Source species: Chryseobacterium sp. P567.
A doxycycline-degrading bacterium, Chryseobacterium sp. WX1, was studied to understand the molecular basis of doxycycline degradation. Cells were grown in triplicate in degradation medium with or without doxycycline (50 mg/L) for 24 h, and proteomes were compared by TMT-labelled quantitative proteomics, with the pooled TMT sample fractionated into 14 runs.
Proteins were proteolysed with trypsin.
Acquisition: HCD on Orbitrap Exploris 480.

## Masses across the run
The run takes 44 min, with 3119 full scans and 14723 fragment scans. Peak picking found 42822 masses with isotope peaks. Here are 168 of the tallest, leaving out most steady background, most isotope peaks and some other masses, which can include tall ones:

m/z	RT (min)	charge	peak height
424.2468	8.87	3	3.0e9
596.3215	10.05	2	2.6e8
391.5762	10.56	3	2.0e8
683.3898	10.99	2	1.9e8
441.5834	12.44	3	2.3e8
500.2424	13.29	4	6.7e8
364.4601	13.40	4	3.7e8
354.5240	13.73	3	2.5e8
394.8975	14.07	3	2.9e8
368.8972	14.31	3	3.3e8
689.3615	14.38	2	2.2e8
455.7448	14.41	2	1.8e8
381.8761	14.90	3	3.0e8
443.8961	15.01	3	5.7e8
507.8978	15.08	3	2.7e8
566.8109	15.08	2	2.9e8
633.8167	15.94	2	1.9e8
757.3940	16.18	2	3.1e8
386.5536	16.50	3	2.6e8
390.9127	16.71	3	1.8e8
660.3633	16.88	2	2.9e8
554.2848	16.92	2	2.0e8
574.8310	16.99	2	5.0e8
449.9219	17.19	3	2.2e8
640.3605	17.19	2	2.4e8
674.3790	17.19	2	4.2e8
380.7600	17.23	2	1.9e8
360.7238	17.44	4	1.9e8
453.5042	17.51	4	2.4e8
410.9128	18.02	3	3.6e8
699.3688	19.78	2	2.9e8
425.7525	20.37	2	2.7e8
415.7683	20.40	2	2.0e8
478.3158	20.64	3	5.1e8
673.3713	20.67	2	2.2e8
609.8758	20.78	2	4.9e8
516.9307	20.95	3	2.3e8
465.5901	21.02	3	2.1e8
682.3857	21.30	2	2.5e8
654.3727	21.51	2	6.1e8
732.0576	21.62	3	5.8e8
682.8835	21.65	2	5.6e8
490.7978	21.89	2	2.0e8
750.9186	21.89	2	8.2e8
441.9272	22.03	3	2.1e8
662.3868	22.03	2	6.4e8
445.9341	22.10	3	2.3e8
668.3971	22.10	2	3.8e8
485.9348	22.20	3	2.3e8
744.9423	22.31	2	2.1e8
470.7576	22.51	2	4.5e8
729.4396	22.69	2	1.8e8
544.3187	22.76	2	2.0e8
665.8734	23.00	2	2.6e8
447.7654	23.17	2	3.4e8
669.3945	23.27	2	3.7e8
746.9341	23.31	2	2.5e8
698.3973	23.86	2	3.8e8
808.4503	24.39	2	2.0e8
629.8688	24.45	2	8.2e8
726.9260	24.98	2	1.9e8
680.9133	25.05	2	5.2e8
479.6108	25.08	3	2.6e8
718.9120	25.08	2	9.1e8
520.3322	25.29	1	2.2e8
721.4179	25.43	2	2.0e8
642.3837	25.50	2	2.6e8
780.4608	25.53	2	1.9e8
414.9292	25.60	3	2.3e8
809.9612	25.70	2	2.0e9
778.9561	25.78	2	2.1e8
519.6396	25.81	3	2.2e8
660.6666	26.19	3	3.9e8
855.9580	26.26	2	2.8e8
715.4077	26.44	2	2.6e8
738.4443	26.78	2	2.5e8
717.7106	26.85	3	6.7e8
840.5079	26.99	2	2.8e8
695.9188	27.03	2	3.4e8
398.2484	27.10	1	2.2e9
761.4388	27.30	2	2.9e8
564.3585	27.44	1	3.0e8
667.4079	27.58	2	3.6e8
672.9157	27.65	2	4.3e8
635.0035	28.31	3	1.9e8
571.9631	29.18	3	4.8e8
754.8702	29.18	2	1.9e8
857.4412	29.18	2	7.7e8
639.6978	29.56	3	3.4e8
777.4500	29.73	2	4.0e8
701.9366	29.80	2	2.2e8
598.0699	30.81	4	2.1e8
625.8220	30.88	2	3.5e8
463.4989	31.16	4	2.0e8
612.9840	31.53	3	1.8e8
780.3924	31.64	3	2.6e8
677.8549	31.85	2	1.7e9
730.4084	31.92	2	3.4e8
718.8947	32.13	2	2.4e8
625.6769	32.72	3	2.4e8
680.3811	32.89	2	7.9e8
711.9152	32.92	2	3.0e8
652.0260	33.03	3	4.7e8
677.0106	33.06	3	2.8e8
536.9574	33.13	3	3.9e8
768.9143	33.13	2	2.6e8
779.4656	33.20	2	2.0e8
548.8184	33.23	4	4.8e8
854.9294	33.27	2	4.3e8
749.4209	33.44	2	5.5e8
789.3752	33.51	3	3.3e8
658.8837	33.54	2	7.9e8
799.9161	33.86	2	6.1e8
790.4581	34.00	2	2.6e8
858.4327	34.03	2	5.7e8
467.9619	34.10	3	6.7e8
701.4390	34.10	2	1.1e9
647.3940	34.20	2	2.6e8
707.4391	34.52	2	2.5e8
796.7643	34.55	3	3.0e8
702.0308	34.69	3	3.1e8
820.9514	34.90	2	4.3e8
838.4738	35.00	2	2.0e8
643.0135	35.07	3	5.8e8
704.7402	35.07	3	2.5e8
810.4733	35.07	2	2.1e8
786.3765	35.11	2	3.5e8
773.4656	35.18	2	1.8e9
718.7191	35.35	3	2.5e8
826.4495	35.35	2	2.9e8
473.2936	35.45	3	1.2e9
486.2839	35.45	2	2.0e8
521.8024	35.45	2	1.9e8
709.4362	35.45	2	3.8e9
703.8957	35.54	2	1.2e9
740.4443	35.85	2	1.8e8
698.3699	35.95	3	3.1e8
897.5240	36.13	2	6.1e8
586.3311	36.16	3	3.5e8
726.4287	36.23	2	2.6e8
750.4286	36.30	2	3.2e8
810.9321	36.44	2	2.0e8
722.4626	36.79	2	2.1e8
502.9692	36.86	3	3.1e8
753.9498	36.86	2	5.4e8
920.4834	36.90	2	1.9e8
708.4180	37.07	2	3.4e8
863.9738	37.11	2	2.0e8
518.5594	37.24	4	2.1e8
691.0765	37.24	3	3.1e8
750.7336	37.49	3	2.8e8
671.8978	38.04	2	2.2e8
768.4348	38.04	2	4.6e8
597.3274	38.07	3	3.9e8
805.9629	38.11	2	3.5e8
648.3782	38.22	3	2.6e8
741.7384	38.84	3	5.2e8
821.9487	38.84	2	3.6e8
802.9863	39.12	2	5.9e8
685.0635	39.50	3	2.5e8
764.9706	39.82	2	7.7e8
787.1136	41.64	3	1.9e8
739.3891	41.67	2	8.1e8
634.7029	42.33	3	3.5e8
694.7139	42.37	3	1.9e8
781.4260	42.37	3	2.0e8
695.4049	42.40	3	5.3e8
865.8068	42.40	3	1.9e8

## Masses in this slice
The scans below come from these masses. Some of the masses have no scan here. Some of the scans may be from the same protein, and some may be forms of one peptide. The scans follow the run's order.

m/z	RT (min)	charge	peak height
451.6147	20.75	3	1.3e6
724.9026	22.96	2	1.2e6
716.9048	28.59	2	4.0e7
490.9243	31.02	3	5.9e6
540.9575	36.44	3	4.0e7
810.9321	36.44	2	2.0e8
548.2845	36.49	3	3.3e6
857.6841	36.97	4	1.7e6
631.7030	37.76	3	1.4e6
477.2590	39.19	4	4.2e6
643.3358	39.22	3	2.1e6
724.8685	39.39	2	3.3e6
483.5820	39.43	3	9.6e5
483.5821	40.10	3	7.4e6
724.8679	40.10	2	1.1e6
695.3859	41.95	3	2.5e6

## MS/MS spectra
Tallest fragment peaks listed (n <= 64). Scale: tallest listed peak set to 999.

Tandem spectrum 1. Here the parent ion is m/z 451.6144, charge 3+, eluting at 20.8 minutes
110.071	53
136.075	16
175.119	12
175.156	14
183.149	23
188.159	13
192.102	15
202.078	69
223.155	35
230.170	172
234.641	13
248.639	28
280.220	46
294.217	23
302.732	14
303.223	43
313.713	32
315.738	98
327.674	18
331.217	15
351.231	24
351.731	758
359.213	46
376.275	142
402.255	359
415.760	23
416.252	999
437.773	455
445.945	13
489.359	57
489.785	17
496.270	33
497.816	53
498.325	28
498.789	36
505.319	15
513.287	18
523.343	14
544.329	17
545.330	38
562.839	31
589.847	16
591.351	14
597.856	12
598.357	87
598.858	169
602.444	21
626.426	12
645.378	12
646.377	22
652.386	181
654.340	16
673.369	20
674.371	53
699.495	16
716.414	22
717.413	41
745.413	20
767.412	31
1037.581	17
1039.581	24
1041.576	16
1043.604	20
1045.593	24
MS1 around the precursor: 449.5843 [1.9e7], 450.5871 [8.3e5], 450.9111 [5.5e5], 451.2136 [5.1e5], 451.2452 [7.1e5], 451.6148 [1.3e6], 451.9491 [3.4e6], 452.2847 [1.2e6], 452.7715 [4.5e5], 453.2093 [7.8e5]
Best hit: [TMT6plex]-EHASPLLK[TMT6plex]
Match confidence: 0.85
Not ruled out: none
Protein: ATP-dependent zinc metalloprotease FtsH (hflB, A0A411DRB5, Chryseobacterium indologenes)
Annotated peaks:
110.071	53	H immonium
136.075	16	unassigned
175.119	12	unassigned
175.156	14	unassigned
183.149	23	unassigned
188.159	13	unassigned
192.102	15	unassigned
202.078	69	unassigned
223.155	35	unassigned
230.170	172	intact tag
234.641	13	unassigned
248.639	28	b2(2+)
280.220	46	unassigned
294.217	23	unassigned
302.732	14	unassigned
303.223	43	unassigned
313.713	32	unassigned
315.738	98	unassigned
327.674	18	b4(2+)
331.217	15	a1
351.231	24	unassigned
351.731	758	unassigned
359.213	46	b1
376.275	142	y1
402.255	359	unassigned
415.760	23	unassigned
416.252	999	unassigned
437.773	455	unassigned
445.945	13	unassigned
489.359	57	y2
489.785	17	unassigned
496.270	33	b2
497.816	53	y7(2+)
498.325	28	unassigned
498.789	36	unassigned
505.319	15	unassigned
513.287	18	unassigned
523.343	14	unassigned
544.329	17	unassigned
545.330	38	unassigned
562.839	31	unassigned
589.847	16	unassigned
591.351	14	unassigned
597.856	12	unassigned
598.357	87	unassigned
598.858	169	unassigned
602.444	21	y3
626.426	12	unassigned
645.378	12	unassigned
646.377	22	unassigned
652.386	181	unassigned
654.340	16	b4
673.369	20	unassigned
674.371	53	unassigned
699.495	16	y4
716.414	22	unassigned
717.413	41	unassigned
745.413	20	unassigned
767.412	31	unassigned
1037.581	17	unassigned
1039.581	24	unassigned
1041.576	16	unassigned
1043.604	20	unassigned
1045.593	24	unassigned

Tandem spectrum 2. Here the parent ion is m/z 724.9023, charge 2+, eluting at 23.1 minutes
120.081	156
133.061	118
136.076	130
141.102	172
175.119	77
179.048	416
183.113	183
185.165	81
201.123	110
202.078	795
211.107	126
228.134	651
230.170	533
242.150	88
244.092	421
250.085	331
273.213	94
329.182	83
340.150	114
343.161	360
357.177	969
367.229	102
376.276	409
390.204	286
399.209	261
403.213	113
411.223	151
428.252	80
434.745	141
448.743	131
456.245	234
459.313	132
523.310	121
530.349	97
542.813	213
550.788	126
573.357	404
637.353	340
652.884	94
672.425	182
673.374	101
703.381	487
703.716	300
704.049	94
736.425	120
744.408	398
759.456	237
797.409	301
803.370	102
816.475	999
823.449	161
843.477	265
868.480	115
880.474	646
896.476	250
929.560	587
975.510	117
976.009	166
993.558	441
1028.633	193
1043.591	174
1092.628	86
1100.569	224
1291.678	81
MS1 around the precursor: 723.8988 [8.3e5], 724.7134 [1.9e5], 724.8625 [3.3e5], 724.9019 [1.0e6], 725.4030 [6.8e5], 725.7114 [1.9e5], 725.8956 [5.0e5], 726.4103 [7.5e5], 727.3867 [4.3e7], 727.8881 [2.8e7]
Best hit: INEVLGSVNM[Oxidation]K[TMT6plex]
Match confidence: 0.99
Not ruled out: none
Protein: Cell division ATP-binding protein FtsE (EG352_12800, A0AAD1DV90, Chryseobacterium indologenes)
Annotated peaks:
120.081	156	unassigned
133.061	118	unassigned
136.076	130	unassigned
141.102	172	unassigned
175.119	77	unassigned
179.048	416	unassigned
183.113	183	unassigned
185.165	81	unassigned
201.123	110	unassigned
202.078	795	unassigned
211.107	126	b2-NH3
228.134	651	b2
230.170	533	intact tag
242.150	88	unassigned
244.092	421	unassigned
250.085	331	unassigned
273.213	94	unassigned
329.182	83	a3
340.150	114	b3-NH3
343.161	360	internal-NEV
357.177	969	b3
367.229	102	unassigned
376.276	409	y1
390.204	286	unassigned
399.209	261	unassigned
403.213	113	unassigned
411.223	151	unassigned
428.252	80	a4
434.745	141	unassigned
448.743	131	unassigned
456.245	234	b4
459.313	132	y2-CH4SO
523.310	121	y2
530.349	97	unassigned
542.813	213	unassigned
550.788	126	unassigned
573.357	404	y3-CH4SO
637.353	340	y3
652.884	94	unassigned
672.425	182	y4-CH4SO
673.374	101	unassigned
703.381	487	unassigned
703.716	300	unassigned
704.049	94	unassigned
736.425	120	y4
744.408	398	unassigned
759.456	237	y5-CH4SO
797.409	301	unassigned
803.370	102	unassigned
816.475	999	y6-CH4SO
823.449	161	y5
843.477	265	unassigned
868.480	115	unassigned
880.474	646	y6
896.476	250	unassigned
929.560	587	y7-CH4SO
975.510	117	unassigned
976.009	166	unassigned
993.558	441	y7
1028.633	193	y8-CH4SO
1043.591	174	unassigned
1092.628	86	y8
1100.569	224	unassigned
1291.678	81	unassigned

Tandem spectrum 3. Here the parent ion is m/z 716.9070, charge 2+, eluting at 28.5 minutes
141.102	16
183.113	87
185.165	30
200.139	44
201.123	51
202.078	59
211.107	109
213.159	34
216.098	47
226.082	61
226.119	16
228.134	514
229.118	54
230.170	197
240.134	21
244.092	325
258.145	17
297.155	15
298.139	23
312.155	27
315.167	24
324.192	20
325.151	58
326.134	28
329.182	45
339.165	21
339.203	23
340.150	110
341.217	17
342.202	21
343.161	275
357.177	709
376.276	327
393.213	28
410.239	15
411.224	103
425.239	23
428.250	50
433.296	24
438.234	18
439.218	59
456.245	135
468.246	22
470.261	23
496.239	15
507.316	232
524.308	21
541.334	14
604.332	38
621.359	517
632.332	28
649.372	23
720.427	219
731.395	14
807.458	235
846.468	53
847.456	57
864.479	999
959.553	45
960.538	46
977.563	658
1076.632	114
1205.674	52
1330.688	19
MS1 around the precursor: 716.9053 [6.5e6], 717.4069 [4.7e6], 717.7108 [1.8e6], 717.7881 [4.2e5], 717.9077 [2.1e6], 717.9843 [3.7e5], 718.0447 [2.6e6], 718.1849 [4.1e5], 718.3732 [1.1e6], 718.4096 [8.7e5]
Against scan 2, the neutral mass is about 15.99 Da lighter. The peaks in common include scan 2's b2, b3, b4 and y1. Moved by the same mass: that scan's y2 to 507.316, y3 to 621.359, y4 to 720.427, y5 to 807.458, y6 to 864.479.
Best hit: INEVLGSVNMK[TMT6plex]
Match confidence: 0.99
Not ruled out: none
Protein: Cell division ATP-binding protein FtsE (EG352_12800, A0AAD1DV90, Chryseobacterium indologenes)
Annotated peaks:
141.102	16	unassigned
183.113	87	unassigned
185.165	30	internal-VL-CO
200.139	44	a2
201.123	51	internal-EV-CO
202.078	59	unassigned
211.107	109	b2-NH3
213.159	34	internal-VL
216.098	47	internal-NE-CO
226.082	61	internal-NE-H2O
226.119	16	unassigned
228.134	514	b2
229.118	54	internal-EV
230.170	197	intact tag
240.134	21	internal-LGS-H2O
244.092	325	internal-NE
258.145	17	internal-LGS
297.155	15	unassigned
298.139	23	unassigned
312.155	27	unassigned
315.167	24	unassigned
324.192	20	internal-EVL-H2O
325.151	58	internal-NEV-H2O
326.134	28	unassigned
329.182	45	a3
339.165	21	b3-H2O
339.203	23	unassigned
340.150	110	b3-NH3
341.217	17	unassigned
342.202	21	internal-EVL
343.161	275	internal-NEV
357.177	709	b3
376.276	327	y1
393.213	28	unassigned
410.239	15	unassigned
411.224	103	unassigned
425.239	23	unassigned
428.250	50	a4
433.296	24	unassigned
438.234	18	b4-H2O
439.218	59	b4-NH3
456.245	135	b4
468.246	22	unassigned
470.261	23	unassigned
496.239	15	unassigned
507.316	232	y2
524.308	21	unassigned
541.334	14	unassigned
604.332	38	y3-NH3
621.359	517	y3
632.332	28	unassigned
649.372	23	unassigned
720.427	219	y4
731.395	14	unassigned
807.458	235	y5
846.468	53	y6-H2O
847.456	57	y6-NH3
864.479	999	y6
959.553	45	y7-H2O
960.538	46	y7-NH3
977.563	658	y7
1076.632	114	y8
1205.674	52	y9
1330.688	19	unassigned

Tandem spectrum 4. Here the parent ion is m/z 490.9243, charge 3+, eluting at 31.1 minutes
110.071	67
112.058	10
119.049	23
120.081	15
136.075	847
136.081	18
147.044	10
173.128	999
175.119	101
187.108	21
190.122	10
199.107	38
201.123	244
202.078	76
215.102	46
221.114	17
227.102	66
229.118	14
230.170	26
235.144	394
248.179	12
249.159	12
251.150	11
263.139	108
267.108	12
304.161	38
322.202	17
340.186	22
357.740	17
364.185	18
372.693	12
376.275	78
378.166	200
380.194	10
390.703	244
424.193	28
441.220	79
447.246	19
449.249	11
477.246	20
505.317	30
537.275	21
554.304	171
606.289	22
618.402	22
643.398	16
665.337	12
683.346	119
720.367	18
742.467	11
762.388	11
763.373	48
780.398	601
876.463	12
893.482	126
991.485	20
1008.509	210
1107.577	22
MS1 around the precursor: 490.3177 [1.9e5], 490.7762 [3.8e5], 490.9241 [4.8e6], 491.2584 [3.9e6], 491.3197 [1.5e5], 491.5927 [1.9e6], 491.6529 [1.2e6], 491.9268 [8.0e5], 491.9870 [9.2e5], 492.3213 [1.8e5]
Best hit: SIYVDLPELHER
Match confidence: 0.99
Not ruled out: none
Protein: ATP-dependent zinc metalloprotease FtsH (hflB, A0A411DRB5, Chryseobacterium indologenes)
Annotated peaks:
110.071	67	H immonium
112.058	10	unassigned
119.049	23	unassigned
120.081	15	unassigned
136.075	847	Y immonium
136.081	18	unassigned
147.044	10	unassigned
173.128	999	a2
175.119	101	y1
187.108	21	internal-VD-CO
190.122	10	unassigned
199.107	38	internal-PE-CO
201.123	244	b2
202.078	76	unassigned
215.102	46	internal-VD
221.114	17	y3(2+)
227.102	66	internal-PE
229.118	14	internal-DL
230.170	26	unassigned
235.144	394	internal-YV-CO
248.179	12	unassigned
249.159	12	unassigned
251.150	11	internal-LH
263.139	108	internal-YV
267.108	12	internal-HE
304.161	38	y2
322.202	17	unassigned
340.186	22	internal-LPE
357.740	17	unassigned
364.185	18	b3
372.693	12	unassigned
376.275	78	unassigned
378.166	200	internal-YVD
380.194	10	internal-ELH
390.703	244	y6(2+)
424.193	28	y3-NH3
441.220	79	y3
447.246	19	y7(2+)
449.249	11	unassigned
477.246	20	internal-PELH
505.317	30	unassigned
537.275	21	y4-NH3
554.304	171	y4
606.289	22	internal-PELHE
618.402	22	unassigned
643.398	16	unassigned
665.337	12	y5-H2O
683.346	119	y5
720.367	18	unassigned
742.467	11	unassigned
762.388	11	y6-H2O
763.373	48	y6-NH3
780.398	601	y6
876.463	12	y7-NH3
893.482	126	y7
991.485	20	y8-NH3
1008.509	210	y8
1107.577	22	y9

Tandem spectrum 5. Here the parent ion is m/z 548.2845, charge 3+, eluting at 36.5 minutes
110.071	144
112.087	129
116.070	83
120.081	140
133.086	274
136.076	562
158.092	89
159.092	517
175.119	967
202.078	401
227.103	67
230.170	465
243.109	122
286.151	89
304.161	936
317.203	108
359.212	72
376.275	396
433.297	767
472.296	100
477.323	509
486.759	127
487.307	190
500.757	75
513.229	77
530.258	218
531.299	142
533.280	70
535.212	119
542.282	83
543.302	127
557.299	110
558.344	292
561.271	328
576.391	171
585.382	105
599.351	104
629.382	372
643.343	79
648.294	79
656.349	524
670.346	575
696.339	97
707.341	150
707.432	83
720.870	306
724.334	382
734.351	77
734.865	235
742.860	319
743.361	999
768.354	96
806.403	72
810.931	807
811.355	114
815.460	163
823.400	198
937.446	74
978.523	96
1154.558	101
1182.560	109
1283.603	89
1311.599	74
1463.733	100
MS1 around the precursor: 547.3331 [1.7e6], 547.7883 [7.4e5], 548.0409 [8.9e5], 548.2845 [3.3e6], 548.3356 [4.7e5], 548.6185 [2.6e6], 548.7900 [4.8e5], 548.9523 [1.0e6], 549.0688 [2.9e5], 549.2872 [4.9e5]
Best hit: [TMT6plex]-SLGAAWYLPEER with a sodium ion in place of a proton (+21.982 Da); the site is not settled
Match confidence: 0.90
Not ruled out: none
Protein: ATP-dependent zinc metalloprotease FtsH (hflB, A0A411DRB5, Chryseobacterium indologenes)
Annotated peaks:
110.071	144	unassigned
112.087	129	R-NH3 immonium
116.070	83	unassigned
120.081	140	unassigned
133.086	274	unassigned
136.076	562	Y immonium
158.092	89	y1-NH3
159.092	517	W immonium
175.119	967	y1
202.078	401	unassigned
227.103	67	unassigned
230.170	465	intact tag
243.109	122	unassigned
286.151	89	y2-H2O
304.161	936	y2
317.203	108	b1
359.212	72	unassigned
376.275	396	unassigned
433.297	767	unassigned
472.296	100	unassigned
477.323	509	unassigned
486.759	127	unassigned
487.307	190	b3
500.757	75	unassigned
513.229	77	unassigned
530.258	218	unassigned
531.299	142	unassigned
533.280	70	unassigned
535.212	119	y4-NH3
542.282	83	parent-H2O(3+)
543.302	127	unassigned
557.299	110	unassigned
558.344	292	b4
561.271	328	unassigned
576.391	171	unassigned
585.382	105	unassigned
599.351	104	unassigned
629.382	372	b5
643.343	79	unassigned
648.294	79	y5-NH3
656.349	524	unassigned
670.346	575	unassigned
696.339	97	unassigned
707.341	150	unassigned
707.432	83	unassigned
720.870	306	unassigned
724.334	382	unassigned
734.351	77	unassigned
734.865	235	unassigned
742.860	319	unassigned
743.361	999	unassigned
768.354	96	unassigned
806.403	72	unassigned
810.931	807	unassigned
811.355	114	y6-NH3
815.460	163	b6
823.400	198	unassigned
937.446	74	unassigned
978.523	96	b7
1154.558	101	unassigned
1182.560	109	unassigned
1283.603	89	unassigned
1311.599	74	unassigned
1463.733	100	unassigned

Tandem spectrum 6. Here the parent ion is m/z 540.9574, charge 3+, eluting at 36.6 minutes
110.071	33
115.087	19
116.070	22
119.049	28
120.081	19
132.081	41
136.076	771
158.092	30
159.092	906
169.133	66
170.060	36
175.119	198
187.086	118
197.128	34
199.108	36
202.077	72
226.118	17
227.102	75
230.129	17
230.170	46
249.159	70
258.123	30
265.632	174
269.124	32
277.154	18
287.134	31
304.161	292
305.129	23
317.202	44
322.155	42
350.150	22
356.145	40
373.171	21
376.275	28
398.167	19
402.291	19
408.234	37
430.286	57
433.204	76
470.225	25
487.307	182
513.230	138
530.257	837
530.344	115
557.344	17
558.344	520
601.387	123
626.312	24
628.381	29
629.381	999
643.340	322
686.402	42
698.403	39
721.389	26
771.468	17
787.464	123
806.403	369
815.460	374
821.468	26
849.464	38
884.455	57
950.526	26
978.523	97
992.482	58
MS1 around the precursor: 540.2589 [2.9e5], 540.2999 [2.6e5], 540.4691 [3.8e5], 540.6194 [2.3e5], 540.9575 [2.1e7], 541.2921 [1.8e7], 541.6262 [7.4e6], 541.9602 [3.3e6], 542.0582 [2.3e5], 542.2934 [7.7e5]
Against scan 5, the neutral mass is about 21.98 Da lighter. The peaks in common include that scan's b1, b3, b4, b5, b6, b7, y1 and y2.
Best hit: [TMT6plex]-SLGAAWYLPEER
Match confidence: 0.99
Not ruled out: none
Protein: ATP-dependent zinc metalloprotease FtsH (hflB, A0A411DRB5, Chryseobacterium indologenes)
Annotated peaks:
110.071	33	unassigned
115.087	19	unassigned
116.070	22	unassigned
119.049	28	unassigned
120.081	19	unassigned
132.081	41	unassigned
136.076	771	Y immonium
158.092	30	y1-NH3
159.092	906	W immonium
169.133	66	unassigned
170.060	36	unassigned
175.119	198	y1
187.086	118	unassigned
197.128	34	unassigned
199.108	36	internal-PE-CO
202.077	72	unassigned
226.118	17	unassigned
227.102	75	internal-PE
230.129	17	internal-AW-CO
230.170	46	intact tag
249.159	70	internal-YL-CO
258.123	30	internal-AW
265.632	174	y4(2+)
269.124	32	unassigned
277.154	18	internal-YL
287.134	31	y2-NH3
304.161	292	y2
305.129	23	unassigned
317.202	44	b1
322.155	42	internal-WY-CO
350.150	22	internal-WY
356.145	40	internal-PEE
373.171	21	unassigned
376.275	28	unassigned
398.167	19	unassigned
402.291	19	a2
408.234	37	unassigned
430.286	57	b2
433.204	76	y3
470.225	25	unassigned
487.307	182	b3
513.230	138	y4-NH3
530.257	837	y4
530.344	115	unassigned
557.344	17	unassigned
558.344	520	b4
601.387	123	a5
626.312	24	y5-NH3
628.381	29	unassigned
629.381	999	b5
643.340	322	y5
686.402	42	unassigned
698.403	39	unassigned
721.389	26	unassigned
771.468	17	unassigned
787.464	123	a6
806.403	369	y6
815.460	374	b6
821.468	26	unassigned
849.464	38	unassigned
884.455	57	unassigned
950.526	26	a7
978.523	97	b7
992.482	58	y7

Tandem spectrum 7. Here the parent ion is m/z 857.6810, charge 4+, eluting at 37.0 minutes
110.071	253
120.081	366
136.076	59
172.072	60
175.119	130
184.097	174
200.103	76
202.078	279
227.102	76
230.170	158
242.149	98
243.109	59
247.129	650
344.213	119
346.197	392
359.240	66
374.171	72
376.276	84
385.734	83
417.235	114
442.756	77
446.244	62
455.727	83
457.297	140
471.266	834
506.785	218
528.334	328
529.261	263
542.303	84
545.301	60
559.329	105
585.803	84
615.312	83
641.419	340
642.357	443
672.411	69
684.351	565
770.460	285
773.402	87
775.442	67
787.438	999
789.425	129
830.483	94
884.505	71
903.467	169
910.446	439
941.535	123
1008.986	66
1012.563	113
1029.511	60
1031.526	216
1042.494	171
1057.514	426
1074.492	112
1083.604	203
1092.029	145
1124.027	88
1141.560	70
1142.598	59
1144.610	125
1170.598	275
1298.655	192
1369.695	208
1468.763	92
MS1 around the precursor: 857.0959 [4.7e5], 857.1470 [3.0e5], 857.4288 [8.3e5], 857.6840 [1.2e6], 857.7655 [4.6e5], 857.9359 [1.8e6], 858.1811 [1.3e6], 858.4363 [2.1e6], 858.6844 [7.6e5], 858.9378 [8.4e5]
Best hit: [TMT6plex]-QVALENGAAVVMATHDYHM[Oxidation]IQNFPGEAIR
Match confidence: 0.65
Not ruled out: [TMT6plex]-QVALENGAAVVM[Oxidation]ATHDYHMIQNFPGEAIR (0.35)
Protein: Cell division ATP-binding protein FtsE (EG352_12800, A0AAD1DV90, Chryseobacterium indologenes)
Annotated peaks (first sequence):
110.071	253	H immonium
120.081	366	F immonium
136.076	59	Y immonium
172.072	60	unassigned
175.119	130	y1
184.097	174	unassigned
200.103	76	internal-GAA
202.078	279	unassigned
227.102	76	unassigned
230.170	158	intact tag
242.149	98	internal-AAV
243.109	59	internal-NGA
247.129	650	unassigned
344.213	119	unassigned
346.197	392	unassigned
359.240	66	y3
374.171	72	unassigned
376.276	84	unassigned
385.734	83	unassigned
417.235	114	unassigned
442.756	77	unassigned
446.244	62	unassigned
455.727	83	unassigned
457.297	140	b2
471.266	834	unassigned
506.785	218	unassigned
528.334	328	b3
529.261	263	unassigned
542.303	84	unassigned
545.301	60	y5
559.329	105	unassigned
585.803	84	unassigned
615.312	83	unassigned
641.419	340	b4
642.357	443	y6
672.411	69	unassigned
684.351	565	unassigned
770.460	285	b5
773.402	87	unassigned
775.442	67	unassigned
787.438	999	unassigned
789.425	129	y7
830.483	94	unassigned
884.505	71	b6
903.467	169	y8
910.446	439	unassigned
941.535	123	unassigned
1008.986	66	unassigned
1012.563	113	b8
1029.511	60	unassigned
1031.526	216	y9
1042.494	171	unassigned
1057.514	426	unassigned
1074.492	112	unassigned
1083.604	203	b9
1092.029	145	unassigned
1124.027	88	unassigned
1141.560	70	unassigned
1142.598	59	unassigned
1144.610	125	y10
1170.598	275	unassigned
1298.655	192	unassigned
1369.695	208	unassigned
1468.763	92	unassigned

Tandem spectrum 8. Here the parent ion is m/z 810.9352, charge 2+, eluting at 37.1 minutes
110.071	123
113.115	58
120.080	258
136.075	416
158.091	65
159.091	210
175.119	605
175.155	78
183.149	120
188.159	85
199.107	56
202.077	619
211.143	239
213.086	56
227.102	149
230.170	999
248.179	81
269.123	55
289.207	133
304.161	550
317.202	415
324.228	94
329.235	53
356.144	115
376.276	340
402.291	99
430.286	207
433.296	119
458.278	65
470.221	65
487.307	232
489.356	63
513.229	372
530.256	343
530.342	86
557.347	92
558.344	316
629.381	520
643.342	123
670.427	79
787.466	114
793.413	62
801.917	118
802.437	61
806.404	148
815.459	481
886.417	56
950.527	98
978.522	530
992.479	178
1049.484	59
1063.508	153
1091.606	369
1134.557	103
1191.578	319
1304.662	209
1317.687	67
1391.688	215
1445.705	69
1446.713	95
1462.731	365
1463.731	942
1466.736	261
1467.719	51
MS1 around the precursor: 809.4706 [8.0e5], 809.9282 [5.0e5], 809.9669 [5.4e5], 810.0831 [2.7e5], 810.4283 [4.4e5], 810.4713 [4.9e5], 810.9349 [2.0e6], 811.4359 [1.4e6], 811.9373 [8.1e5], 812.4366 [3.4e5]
Same neutral mass as scan 6, at another charge. Shared peaks include that scan's b6, b7, y1, y2, y4, y5, y6 and y7.
Best hit: [TMT6plex]-SLGAAWYLPEER
Match confidence: 0.99
Not ruled out: none
Protein: ATP-dependent zinc metalloprotease FtsH (hflB, A0A411DRB5, Chryseobacterium indologenes)
Annotated peaks:
110.071	123	unassigned
113.115	58	unassigned
120.080	258	unassigned
136.075	416	Y immonium
158.091	65	y1-NH3
159.091	210	W immonium
175.119	605	y1
175.155	78	unassigned
183.149	120	internal-LP-CO
188.159	85	unassigned
199.107	56	internal-PE-CO
202.077	619	unassigned
211.143	239	internal-LP
213.086	56	unassigned
227.102	149	internal-PE
230.170	999	intact tag
248.179	81	unassigned
269.123	55	unassigned
289.207	133	a1
304.161	550	y2
317.202	415	b1
324.228	94	unassigned
329.235	53	unassigned
356.144	115	internal-PEE
376.276	340	unassigned
402.291	99	a2
430.286	207	b2
433.296	119	unassigned
458.278	65	unassigned
470.221	65	unassigned
487.307	232	b3
489.356	63	unassigned
513.229	372	y4-NH3
530.256	343	y4
530.342	86	unassigned
557.347	92	unassigned
558.344	316	b4
629.381	520	b5
643.342	123	y5
670.427	79	unassigned
787.466	114	a6
793.413	62	unassigned
801.917	118	unassigned
802.437	61	unassigned
806.404	148	y6
815.459	481	b6
886.417	56	unassigned
950.527	98	a7
978.522	530	b7
992.479	178	y7
1049.484	59	unassigned
1063.508	153	unassigned
1091.606	369	b8
1134.557	103	y9
1191.578	319	y10
1304.662	209	y11
1317.687	67	unassigned
1391.688	215	unassigned
1445.705	69	unassigned
1446.713	95	unassigned
1462.731	365	unassigned
1463.731	942	unassigned
1466.736	261	unassigned
1467.719	51	unassigned

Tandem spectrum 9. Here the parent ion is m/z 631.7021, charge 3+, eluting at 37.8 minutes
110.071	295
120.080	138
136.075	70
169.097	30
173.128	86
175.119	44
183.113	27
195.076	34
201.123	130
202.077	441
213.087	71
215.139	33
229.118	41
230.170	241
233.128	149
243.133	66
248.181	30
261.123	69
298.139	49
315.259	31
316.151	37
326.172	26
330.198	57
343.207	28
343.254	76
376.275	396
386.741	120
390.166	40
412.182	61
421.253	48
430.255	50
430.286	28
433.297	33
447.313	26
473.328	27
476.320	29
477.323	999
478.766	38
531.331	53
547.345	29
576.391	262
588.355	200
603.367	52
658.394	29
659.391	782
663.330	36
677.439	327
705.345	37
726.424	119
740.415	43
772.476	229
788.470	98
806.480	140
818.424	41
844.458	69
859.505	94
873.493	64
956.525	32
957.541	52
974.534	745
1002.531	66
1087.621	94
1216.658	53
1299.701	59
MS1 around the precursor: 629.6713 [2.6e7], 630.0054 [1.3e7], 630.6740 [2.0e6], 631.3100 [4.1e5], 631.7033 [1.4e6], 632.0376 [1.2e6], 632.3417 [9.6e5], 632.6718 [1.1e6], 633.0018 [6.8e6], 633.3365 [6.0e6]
Best hit: [TMT6plex]-ISTGALSDLETVTK[TMT6plex]
Match confidence: 0.99
Not ruled out: none
Protein: ATP-dependent zinc metalloprotease FtsH (hflB, A0A411DRB5, Chryseobacterium indologenes)
Annotated peaks:
110.071	295	unassigned
120.080	138	unassigned
136.075	70	unassigned
169.097	30	unassigned
173.128	86	internal-LS-CO
175.119	44	unassigned
183.113	27	internal-LS-H2O
195.076	34	unassigned
201.123	130	internal-LS
202.077	441	unassigned
213.087	71	unassigned
215.139	33	internal-LE-CO
229.118	41	internal-DL
230.170	241	intact tag
233.128	149	unassigned
243.133	66	internal-LE
248.181	30	unassigned
261.123	69	unassigned
298.139	49	internal-LSD-H2O
315.259	31	a1
316.151	37	internal-LSD
326.172	26	unassigned
330.198	57	unassigned
343.207	28	unassigned
343.254	76	b1
376.275	396	y1
386.741	120	unassigned
390.166	40	unassigned
412.182	61	unassigned
421.253	48	unassigned
430.255	50	unassigned
430.286	28	b2
433.297	33	unassigned
447.313	26	unassigned
473.328	27	unassigned
476.320	29	unassigned
477.323	999	y2
478.766	38	unassigned
531.331	53	b3
547.345	29	unassigned
576.391	262	y3
588.355	200	b4
603.367	52	unassigned
658.394	29	unassigned
659.391	782	b5
663.330	36	unassigned
677.439	327	y4
705.345	37	unassigned
726.424	119	unassigned
740.415	43	unassigned
772.476	229	b6
788.470	98	y5-H2O
806.480	140	y5
818.424	41	unassigned
844.458	69	unassigned
859.505	94	b7
873.493	64	unassigned
956.525	32	b8-H2O
957.541	52	unassigned
974.534	745	b8
1002.531	66	unassigned
1087.621	94	b9
1216.658	53	b10
1299.701	59	b11-H2O

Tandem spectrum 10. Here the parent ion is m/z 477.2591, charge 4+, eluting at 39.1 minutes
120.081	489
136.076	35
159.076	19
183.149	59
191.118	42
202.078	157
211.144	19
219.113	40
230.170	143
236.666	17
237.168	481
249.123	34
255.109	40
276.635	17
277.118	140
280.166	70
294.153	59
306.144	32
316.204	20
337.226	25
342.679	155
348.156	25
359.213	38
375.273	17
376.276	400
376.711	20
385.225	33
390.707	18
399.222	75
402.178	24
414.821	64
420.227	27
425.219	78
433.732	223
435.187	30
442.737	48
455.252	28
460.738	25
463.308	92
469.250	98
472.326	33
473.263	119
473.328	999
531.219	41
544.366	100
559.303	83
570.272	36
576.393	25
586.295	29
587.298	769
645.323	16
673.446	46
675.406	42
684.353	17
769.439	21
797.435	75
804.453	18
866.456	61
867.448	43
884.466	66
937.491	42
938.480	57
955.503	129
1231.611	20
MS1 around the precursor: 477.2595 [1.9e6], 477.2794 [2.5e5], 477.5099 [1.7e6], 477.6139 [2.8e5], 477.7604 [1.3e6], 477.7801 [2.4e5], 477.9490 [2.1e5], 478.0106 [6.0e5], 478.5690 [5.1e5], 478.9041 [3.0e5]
Best hit: [TMT6plex]-ENNPLSAFEMAPK[TMT6plex]
Match confidence: 0.99
Not ruled out: none
Protein: ATP-dependent zinc metalloprotease FtsH (hflB, A0A411DRB5, Chryseobacterium indologenes)
Annotated peaks:
120.081	489	F immonium
136.076	35	unassigned
159.076	19	internal-SA
183.149	59	internal-PL-CO
191.118	42	internal-AF-CO
202.078	157	unassigned
211.144	19	internal-PL
219.113	40	internal-AF
230.170	143	intact tag
236.666	17	unassigned
237.168	481	y2(2+)
249.123	34	internal-FE-CO
255.109	40	unassigned
276.635	17	unassigned
277.118	140	internal-FE
280.166	70	unassigned
294.153	59	unassigned
306.144	32	internal-SAF
316.204	20	unassigned
337.226	25	unassigned
342.679	155	unassigned
348.156	25	internal-AFE
359.213	38	b1
375.273	17	unassigned
376.276	400	y1
376.711	20	unassigned
385.225	33	unassigned
390.707	18	unassigned
399.222	75	unassigned
402.178	24	unassigned
414.821	64	unassigned
420.227	27	unassigned
425.219	78	unassigned
433.732	223	unassigned
435.187	30	internal-SAFE
442.737	48	unassigned
455.252	28	unassigned
460.738	25	unassigned
463.308	92	unassigned
469.250	98	unassigned
472.326	33	unassigned
473.263	119	unassigned
473.328	999	y2
531.219	41	unassigned
544.366	100	y3
559.303	83	a3
570.272	36	b3-NH3
576.393	25	unassigned
586.295	29	unassigned
587.298	769	b3
645.323	16	internal-PLSAFE
673.446	46	unassigned
675.406	42	y4
684.353	17	b4
769.439	21	a5
797.435	75	b5
804.453	18	y5
866.456	61	b6-H2O
867.448	43	b6-NH3
884.466	66	b6
937.491	42	b7-H2O
938.480	57	b7-NH3
955.503	129	b7
1231.611	20	b9

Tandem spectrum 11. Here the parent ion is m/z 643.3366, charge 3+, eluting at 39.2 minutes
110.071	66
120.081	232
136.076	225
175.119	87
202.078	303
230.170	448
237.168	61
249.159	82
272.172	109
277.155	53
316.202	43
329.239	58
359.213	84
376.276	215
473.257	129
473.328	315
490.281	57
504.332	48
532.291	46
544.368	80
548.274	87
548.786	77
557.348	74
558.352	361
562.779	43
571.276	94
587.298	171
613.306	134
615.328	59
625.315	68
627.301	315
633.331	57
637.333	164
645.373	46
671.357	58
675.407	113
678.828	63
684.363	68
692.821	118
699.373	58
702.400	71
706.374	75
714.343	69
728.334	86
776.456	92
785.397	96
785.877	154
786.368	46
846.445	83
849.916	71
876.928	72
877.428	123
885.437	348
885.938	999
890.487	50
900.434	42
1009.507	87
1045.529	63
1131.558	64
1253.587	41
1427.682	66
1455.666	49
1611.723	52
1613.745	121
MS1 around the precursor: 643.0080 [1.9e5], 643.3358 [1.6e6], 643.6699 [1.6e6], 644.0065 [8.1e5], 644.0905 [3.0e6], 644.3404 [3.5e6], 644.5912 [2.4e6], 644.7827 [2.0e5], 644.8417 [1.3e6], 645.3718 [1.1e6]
Relative to scan 10, the neutral mass is about 21.98 Da heavier. The peaks in common include scan 10's b1, b3, y1, y2, y2(2+), y3 and y4. Shifted by that mass: that scan's b9 to 1253.587.
Best hit: [TMT6plex]-ENNPLSAFEMAPK[TMT6plex] with a sodium ion in place of a proton (+21.982 Da); the site is not settled
Match confidence: 0.90
Not ruled out: none
Protein: ATP-dependent zinc metalloprotease FtsH (hflB, A0A411DRB5, Chryseobacterium indologenes)
Annotated peaks:
110.071	66	unassigned
120.081	232	F immonium
136.076	225	unassigned
175.119	87	unassigned
202.078	303	unassigned
230.170	448	intact tag
237.168	61	y2(2+)
249.159	82	unassigned
272.172	109	unassigned
277.155	53	unassigned
316.202	43	unassigned
329.239	58	unassigned
359.213	84	b1
376.276	215	y1
473.257	129	b2
473.328	315	y2
490.281	57	unassigned
504.332	48	unassigned
532.291	46	unassigned
544.368	80	y3
548.274	87	unassigned
548.786	77	unassigned
557.348	74	unassigned
558.352	361	unassigned
562.779	43	unassigned
571.276	94	unassigned
587.298	171	b3
613.306	134	unassigned
615.328	59	unassigned
625.315	68	unassigned
627.301	315	unassigned
633.331	57	unassigned
637.333	164	parent-H2O(3+)
645.373	46	unassigned
671.357	58	y10(2+)
675.407	113	y4
678.828	63	unassigned
684.363	68	unassigned
692.821	118	unassigned
699.373	58	unassigned
702.400	71	unassigned
706.374	75	unassigned
714.343	69	unassigned
728.334	86	unassigned
776.456	92	unassigned
785.397	96	y12(2+)
785.877	154	unassigned
786.368	46	unassigned
846.445	83	unassigned
849.916	71	unassigned
876.928	72	unassigned
877.428	123	unassigned
885.437	348	unassigned
885.938	999	unassigned
890.487	50	unassigned
900.434	42	unassigned
1009.507	87	unassigned
1045.529	63	unassigned
1131.558	64	y8
1253.587	41	b9
1427.682	66	a11
1455.666	49	b11
1611.723	52	unassigned
1613.745	121	unassigned

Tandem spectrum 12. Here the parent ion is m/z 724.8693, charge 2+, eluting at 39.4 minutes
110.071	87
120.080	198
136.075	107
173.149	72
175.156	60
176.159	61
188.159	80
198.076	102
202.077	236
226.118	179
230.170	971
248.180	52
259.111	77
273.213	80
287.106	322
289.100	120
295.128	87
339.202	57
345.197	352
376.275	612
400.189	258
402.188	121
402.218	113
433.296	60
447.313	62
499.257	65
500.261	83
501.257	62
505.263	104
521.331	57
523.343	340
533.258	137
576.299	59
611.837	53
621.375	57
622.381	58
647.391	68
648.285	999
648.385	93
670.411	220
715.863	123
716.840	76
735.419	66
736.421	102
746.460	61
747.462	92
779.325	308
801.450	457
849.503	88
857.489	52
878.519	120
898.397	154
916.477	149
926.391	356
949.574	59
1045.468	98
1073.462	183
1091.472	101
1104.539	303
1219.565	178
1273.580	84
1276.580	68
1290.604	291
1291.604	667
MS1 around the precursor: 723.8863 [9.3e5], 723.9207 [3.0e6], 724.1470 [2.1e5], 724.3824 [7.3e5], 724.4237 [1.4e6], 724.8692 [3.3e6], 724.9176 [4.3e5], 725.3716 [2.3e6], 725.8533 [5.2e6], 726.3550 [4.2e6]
Best hit: [TMT6plex]-N[Deamidated]GMDMFFK[TMT6plex]
Match confidence: 0.99
Not ruled out: none
Protein: TonB-dependent receptor (EG352_21410, A0A5R9PLA4, Chryseobacterium indologenes)
Annotated peaks:
110.071	87	unassigned
120.080	198	F immonium
136.075	107	unassigned
173.149	72	unassigned
175.156	60	unassigned
176.159	61	unassigned
188.159	80	unassigned
198.076	102	unassigned
202.077	236	unassigned
226.118	179	unassigned
230.170	971	intact tag
248.180	52	unassigned
259.111	77	unassigned
273.213	80	unassigned
287.106	322	unassigned
289.100	120	unassigned
295.128	87	unassigned
339.202	57	unassigned
345.197	352	b1
376.275	612	y1
400.189	258	unassigned
402.188	121	unassigned
402.218	113	b2
433.296	60	unassigned
447.313	62	unassigned
499.257	65	unassigned
500.261	83	unassigned
501.257	62	unassigned
505.263	104	a3
521.331	57	unassigned
523.343	340	y2
533.258	137	b3
576.299	59	unassigned
611.837	53	unassigned
621.375	57	unassigned
622.381	58	unassigned
647.391	68	unassigned
648.285	999	b4
648.385	93	unassigned
670.411	220	y3
715.863	123	parent-H2O(2+)
716.840	76	unassigned
735.419	66	unassigned
736.421	102	unassigned
746.460	61	unassigned
747.462	92	unassigned
779.325	308	b5
801.450	457	y4
849.503	88	unassigned
857.489	52	unassigned
878.519	120	unassigned
898.397	154	a6
916.477	149	y5
926.391	356	b6
949.574	59	unassigned
1045.468	98	a7
1073.462	183	b7
1091.472	101	unassigned
1104.539	303	y7
1219.565	178	unassigned
1273.580	84	unassigned
1276.580	68	unassigned
1290.604	291	unassigned
1291.604	667	unassigned

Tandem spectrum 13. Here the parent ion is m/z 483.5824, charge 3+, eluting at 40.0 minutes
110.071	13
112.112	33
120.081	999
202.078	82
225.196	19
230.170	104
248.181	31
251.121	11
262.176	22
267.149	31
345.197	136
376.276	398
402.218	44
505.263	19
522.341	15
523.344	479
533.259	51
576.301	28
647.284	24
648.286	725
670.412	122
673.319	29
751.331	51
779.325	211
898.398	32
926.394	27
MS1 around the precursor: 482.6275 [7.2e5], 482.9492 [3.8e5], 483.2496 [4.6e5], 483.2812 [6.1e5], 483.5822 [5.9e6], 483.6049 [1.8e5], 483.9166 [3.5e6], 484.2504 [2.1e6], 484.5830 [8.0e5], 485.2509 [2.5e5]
Same neutral mass as scan 12, at another charge. Shared peaks include scan 12's b2, b3, b4, b5, b6, y1, y2 and y3.
Best hit: [TMT6plex]-N[Deamidated]GMDMFFK[TMT6plex]
Match confidence: 0.99
Not ruled out: none
Protein: TonB-dependent receptor (EG352_21410, A0A5R9PLA4, Chryseobacterium indologenes)
Annotated peaks:
110.071	13	unassigned
112.112	33	unassigned
120.081	999	F immonium
202.078	82	unassigned
225.196	19	unassigned
230.170	104	intact tag
248.181	31	unassigned
251.121	11	unassigned
262.176	22	y2(2+)
267.149	31	unassigned
345.197	136	b1
376.276	398	y1
402.218	44	b2
505.263	19	a3
522.341	15	unassigned
523.344	479	y2
533.259	51	b3
576.301	28	unassigned
647.284	24	unassigned
648.286	725	b4
670.412	122	y3
673.319	29	unassigned
751.331	51	a5
779.325	211	b5
898.398	32	a6
926.394	27	b6

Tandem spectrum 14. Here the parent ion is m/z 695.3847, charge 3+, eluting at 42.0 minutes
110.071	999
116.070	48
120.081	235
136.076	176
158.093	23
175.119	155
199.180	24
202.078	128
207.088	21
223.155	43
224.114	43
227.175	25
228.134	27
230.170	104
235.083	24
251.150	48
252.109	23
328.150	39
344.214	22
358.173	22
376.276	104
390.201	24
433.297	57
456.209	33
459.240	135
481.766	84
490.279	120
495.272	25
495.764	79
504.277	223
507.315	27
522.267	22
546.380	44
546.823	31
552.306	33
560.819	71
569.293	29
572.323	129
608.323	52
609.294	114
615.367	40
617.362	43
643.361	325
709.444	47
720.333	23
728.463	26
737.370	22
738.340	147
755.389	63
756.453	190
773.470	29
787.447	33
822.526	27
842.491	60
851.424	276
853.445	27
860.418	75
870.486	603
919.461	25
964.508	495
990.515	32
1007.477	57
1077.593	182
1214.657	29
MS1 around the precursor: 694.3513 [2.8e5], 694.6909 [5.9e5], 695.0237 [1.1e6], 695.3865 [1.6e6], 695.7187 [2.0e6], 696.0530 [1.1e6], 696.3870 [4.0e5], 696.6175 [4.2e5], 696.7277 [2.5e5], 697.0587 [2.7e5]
Best hit: [TMT6plex]-NDLALNHLLLESFAER
Match confidence: 0.99
Not ruled out: none
Protein: Crp/Fnr family transcriptional regulator (EU348_21530, A0A411DTC4, Chryseobacterium indologenes)
Annotated peaks:
110.071	999	H immonium
116.070	48	unassigned
120.081	235	F immonium
136.076	176	unassigned
158.093	23	y1-NH3
175.119	155	y1
199.180	24	internal-LL-CO
202.078	128	unassigned
207.088	21	unassigned
223.155	43	internal-HL-CO
224.114	43	internal-NH-CO
227.175	25	internal-LL
228.134	27	internal-LN
230.170	104	intact tag
235.083	24	unassigned
251.150	48	internal-HL
252.109	23	internal-NH
328.150	39	unassigned
344.214	22	b1
358.173	22	y3-NH3
376.276	104	unassigned
390.201	24	unassigned
433.297	57	unassigned
456.209	33	unassigned
459.240	135	b2
481.766	84	unassigned
490.279	120	unassigned
495.272	25	b7-H2O(2+)
495.764	79	b7-NH3(2+)
504.277	223	b7(2+)
507.315	27	unassigned
522.267	22	y4
546.380	44	unassigned
546.823	31	unassigned
552.306	33	b8-NH3(2+)
560.819	71	b8(2+)
569.293	29	unassigned
572.323	129	b3
608.323	52	unassigned
609.294	114	y5
615.367	40	a4
617.362	43	b9(2+)
643.361	325	b4
709.444	47	unassigned
720.333	23	y6-H2O
728.463	26	unassigned
737.370	22	unassigned
738.340	147	y6
755.389	63	unassigned
756.453	190	unassigned
773.470	29	unassigned
787.447	33	unassigned
822.526	27	unassigned
842.491	60	a6
851.424	276	y7
853.445	27	unassigned
860.418	75	unassigned
870.486	603	b6
919.461	25	unassigned
964.508	495	y8
990.515	32	b7-NH3
1007.477	57	unassigned
1077.593	182	y9
1214.657	29	y10

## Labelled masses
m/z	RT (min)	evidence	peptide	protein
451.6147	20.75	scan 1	[TMT6plex]-EHASPLLK[TMT6plex]	hflB
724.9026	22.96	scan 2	INEVLGSVNM[Oxidation]K[TMT6plex]	Cell division ATP-binding protein FtsE (A0AAD1DV90)
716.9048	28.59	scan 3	INEVLGSVNMK[TMT6plex]	Cell division ATP-binding protein FtsE (A0AAD1DV90)
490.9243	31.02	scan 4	SIYVDLPELHER	hflB
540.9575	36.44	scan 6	[TMT6plex]-SLGAAWYLPEER	hflB
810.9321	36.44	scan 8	[TMT6plex]-SLGAAWYLPEER	hflB
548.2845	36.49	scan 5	[TMT6plex]-SLGAAWYLPEER and a sodium ion in place of a proton (+21.982 Da), position not fixed by the fragments	hflB
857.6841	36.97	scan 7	[TMT6plex]-QVALENGAAVVMATHDYHM[Oxidation]IQNFPGEAIR (site uncertain)	Cell division ATP-binding protein FtsE (A0AAD1DV90)
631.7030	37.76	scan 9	[TMT6plex]-ISTGALSDLETVTK[TMT6plex]	hflB
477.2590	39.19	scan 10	[TMT6plex]-ENNPLSAFEMAPK[TMT6plex]	hflB
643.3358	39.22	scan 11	[TMT6plex]-ENNPLSAFEMAPK[TMT6plex] and a sodium ion in place of a proton (+21.982 Da), position not fixed by the fragments	hflB
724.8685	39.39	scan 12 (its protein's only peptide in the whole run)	[TMT6plex]-N[Deamidated]GMDMFFK[TMT6plex]	TonB-dependent receptor (A0A5R9PLA4) (rests on one peptide)
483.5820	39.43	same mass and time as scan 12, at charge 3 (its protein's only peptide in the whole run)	[TMT6plex]-N[Deamidated]GMDMFFK[TMT6plex]	TonB-dependent receptor (A0A5R9PLA4) (rests on one peptide)
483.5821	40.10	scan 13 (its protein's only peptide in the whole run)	[TMT6plex]-N[Deamidated]GMDMFFK[TMT6plex]	TonB-dependent receptor (A0A5R9PLA4) (rests on one peptide)
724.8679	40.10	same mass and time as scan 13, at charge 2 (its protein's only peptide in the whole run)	[TMT6plex]-N[Deamidated]GMDMFFK[TMT6plex]	TonB-dependent receptor (A0A5R9PLA4) (rests on one peptide)
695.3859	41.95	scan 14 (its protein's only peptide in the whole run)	[TMT6plex]-NDLALNHLLLESFAER	Crp/Fnr family transcriptional regulator (A0A411DTC4) (rests on one peptide)

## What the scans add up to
- Scans 1, 4, 5, 6, 8, 9, 10 and 11: 5 peptides of ATP-dependent zinc metalloprotease FtsH (hflB, A0A411DRB5, Chryseobacterium indologenes). These scans cover residues 79-91, 353-364, 463-470, 479-490 and 519-532 of its 673 residues.
- Scans 2, 3 and 7: 2 peptides of Cell division ATP-binding protein FtsE (EG352_12800, A0AAD1DV90, Chryseobacterium indologenes). These scans cover residues 128-138 and 192-220 of its 236 residues.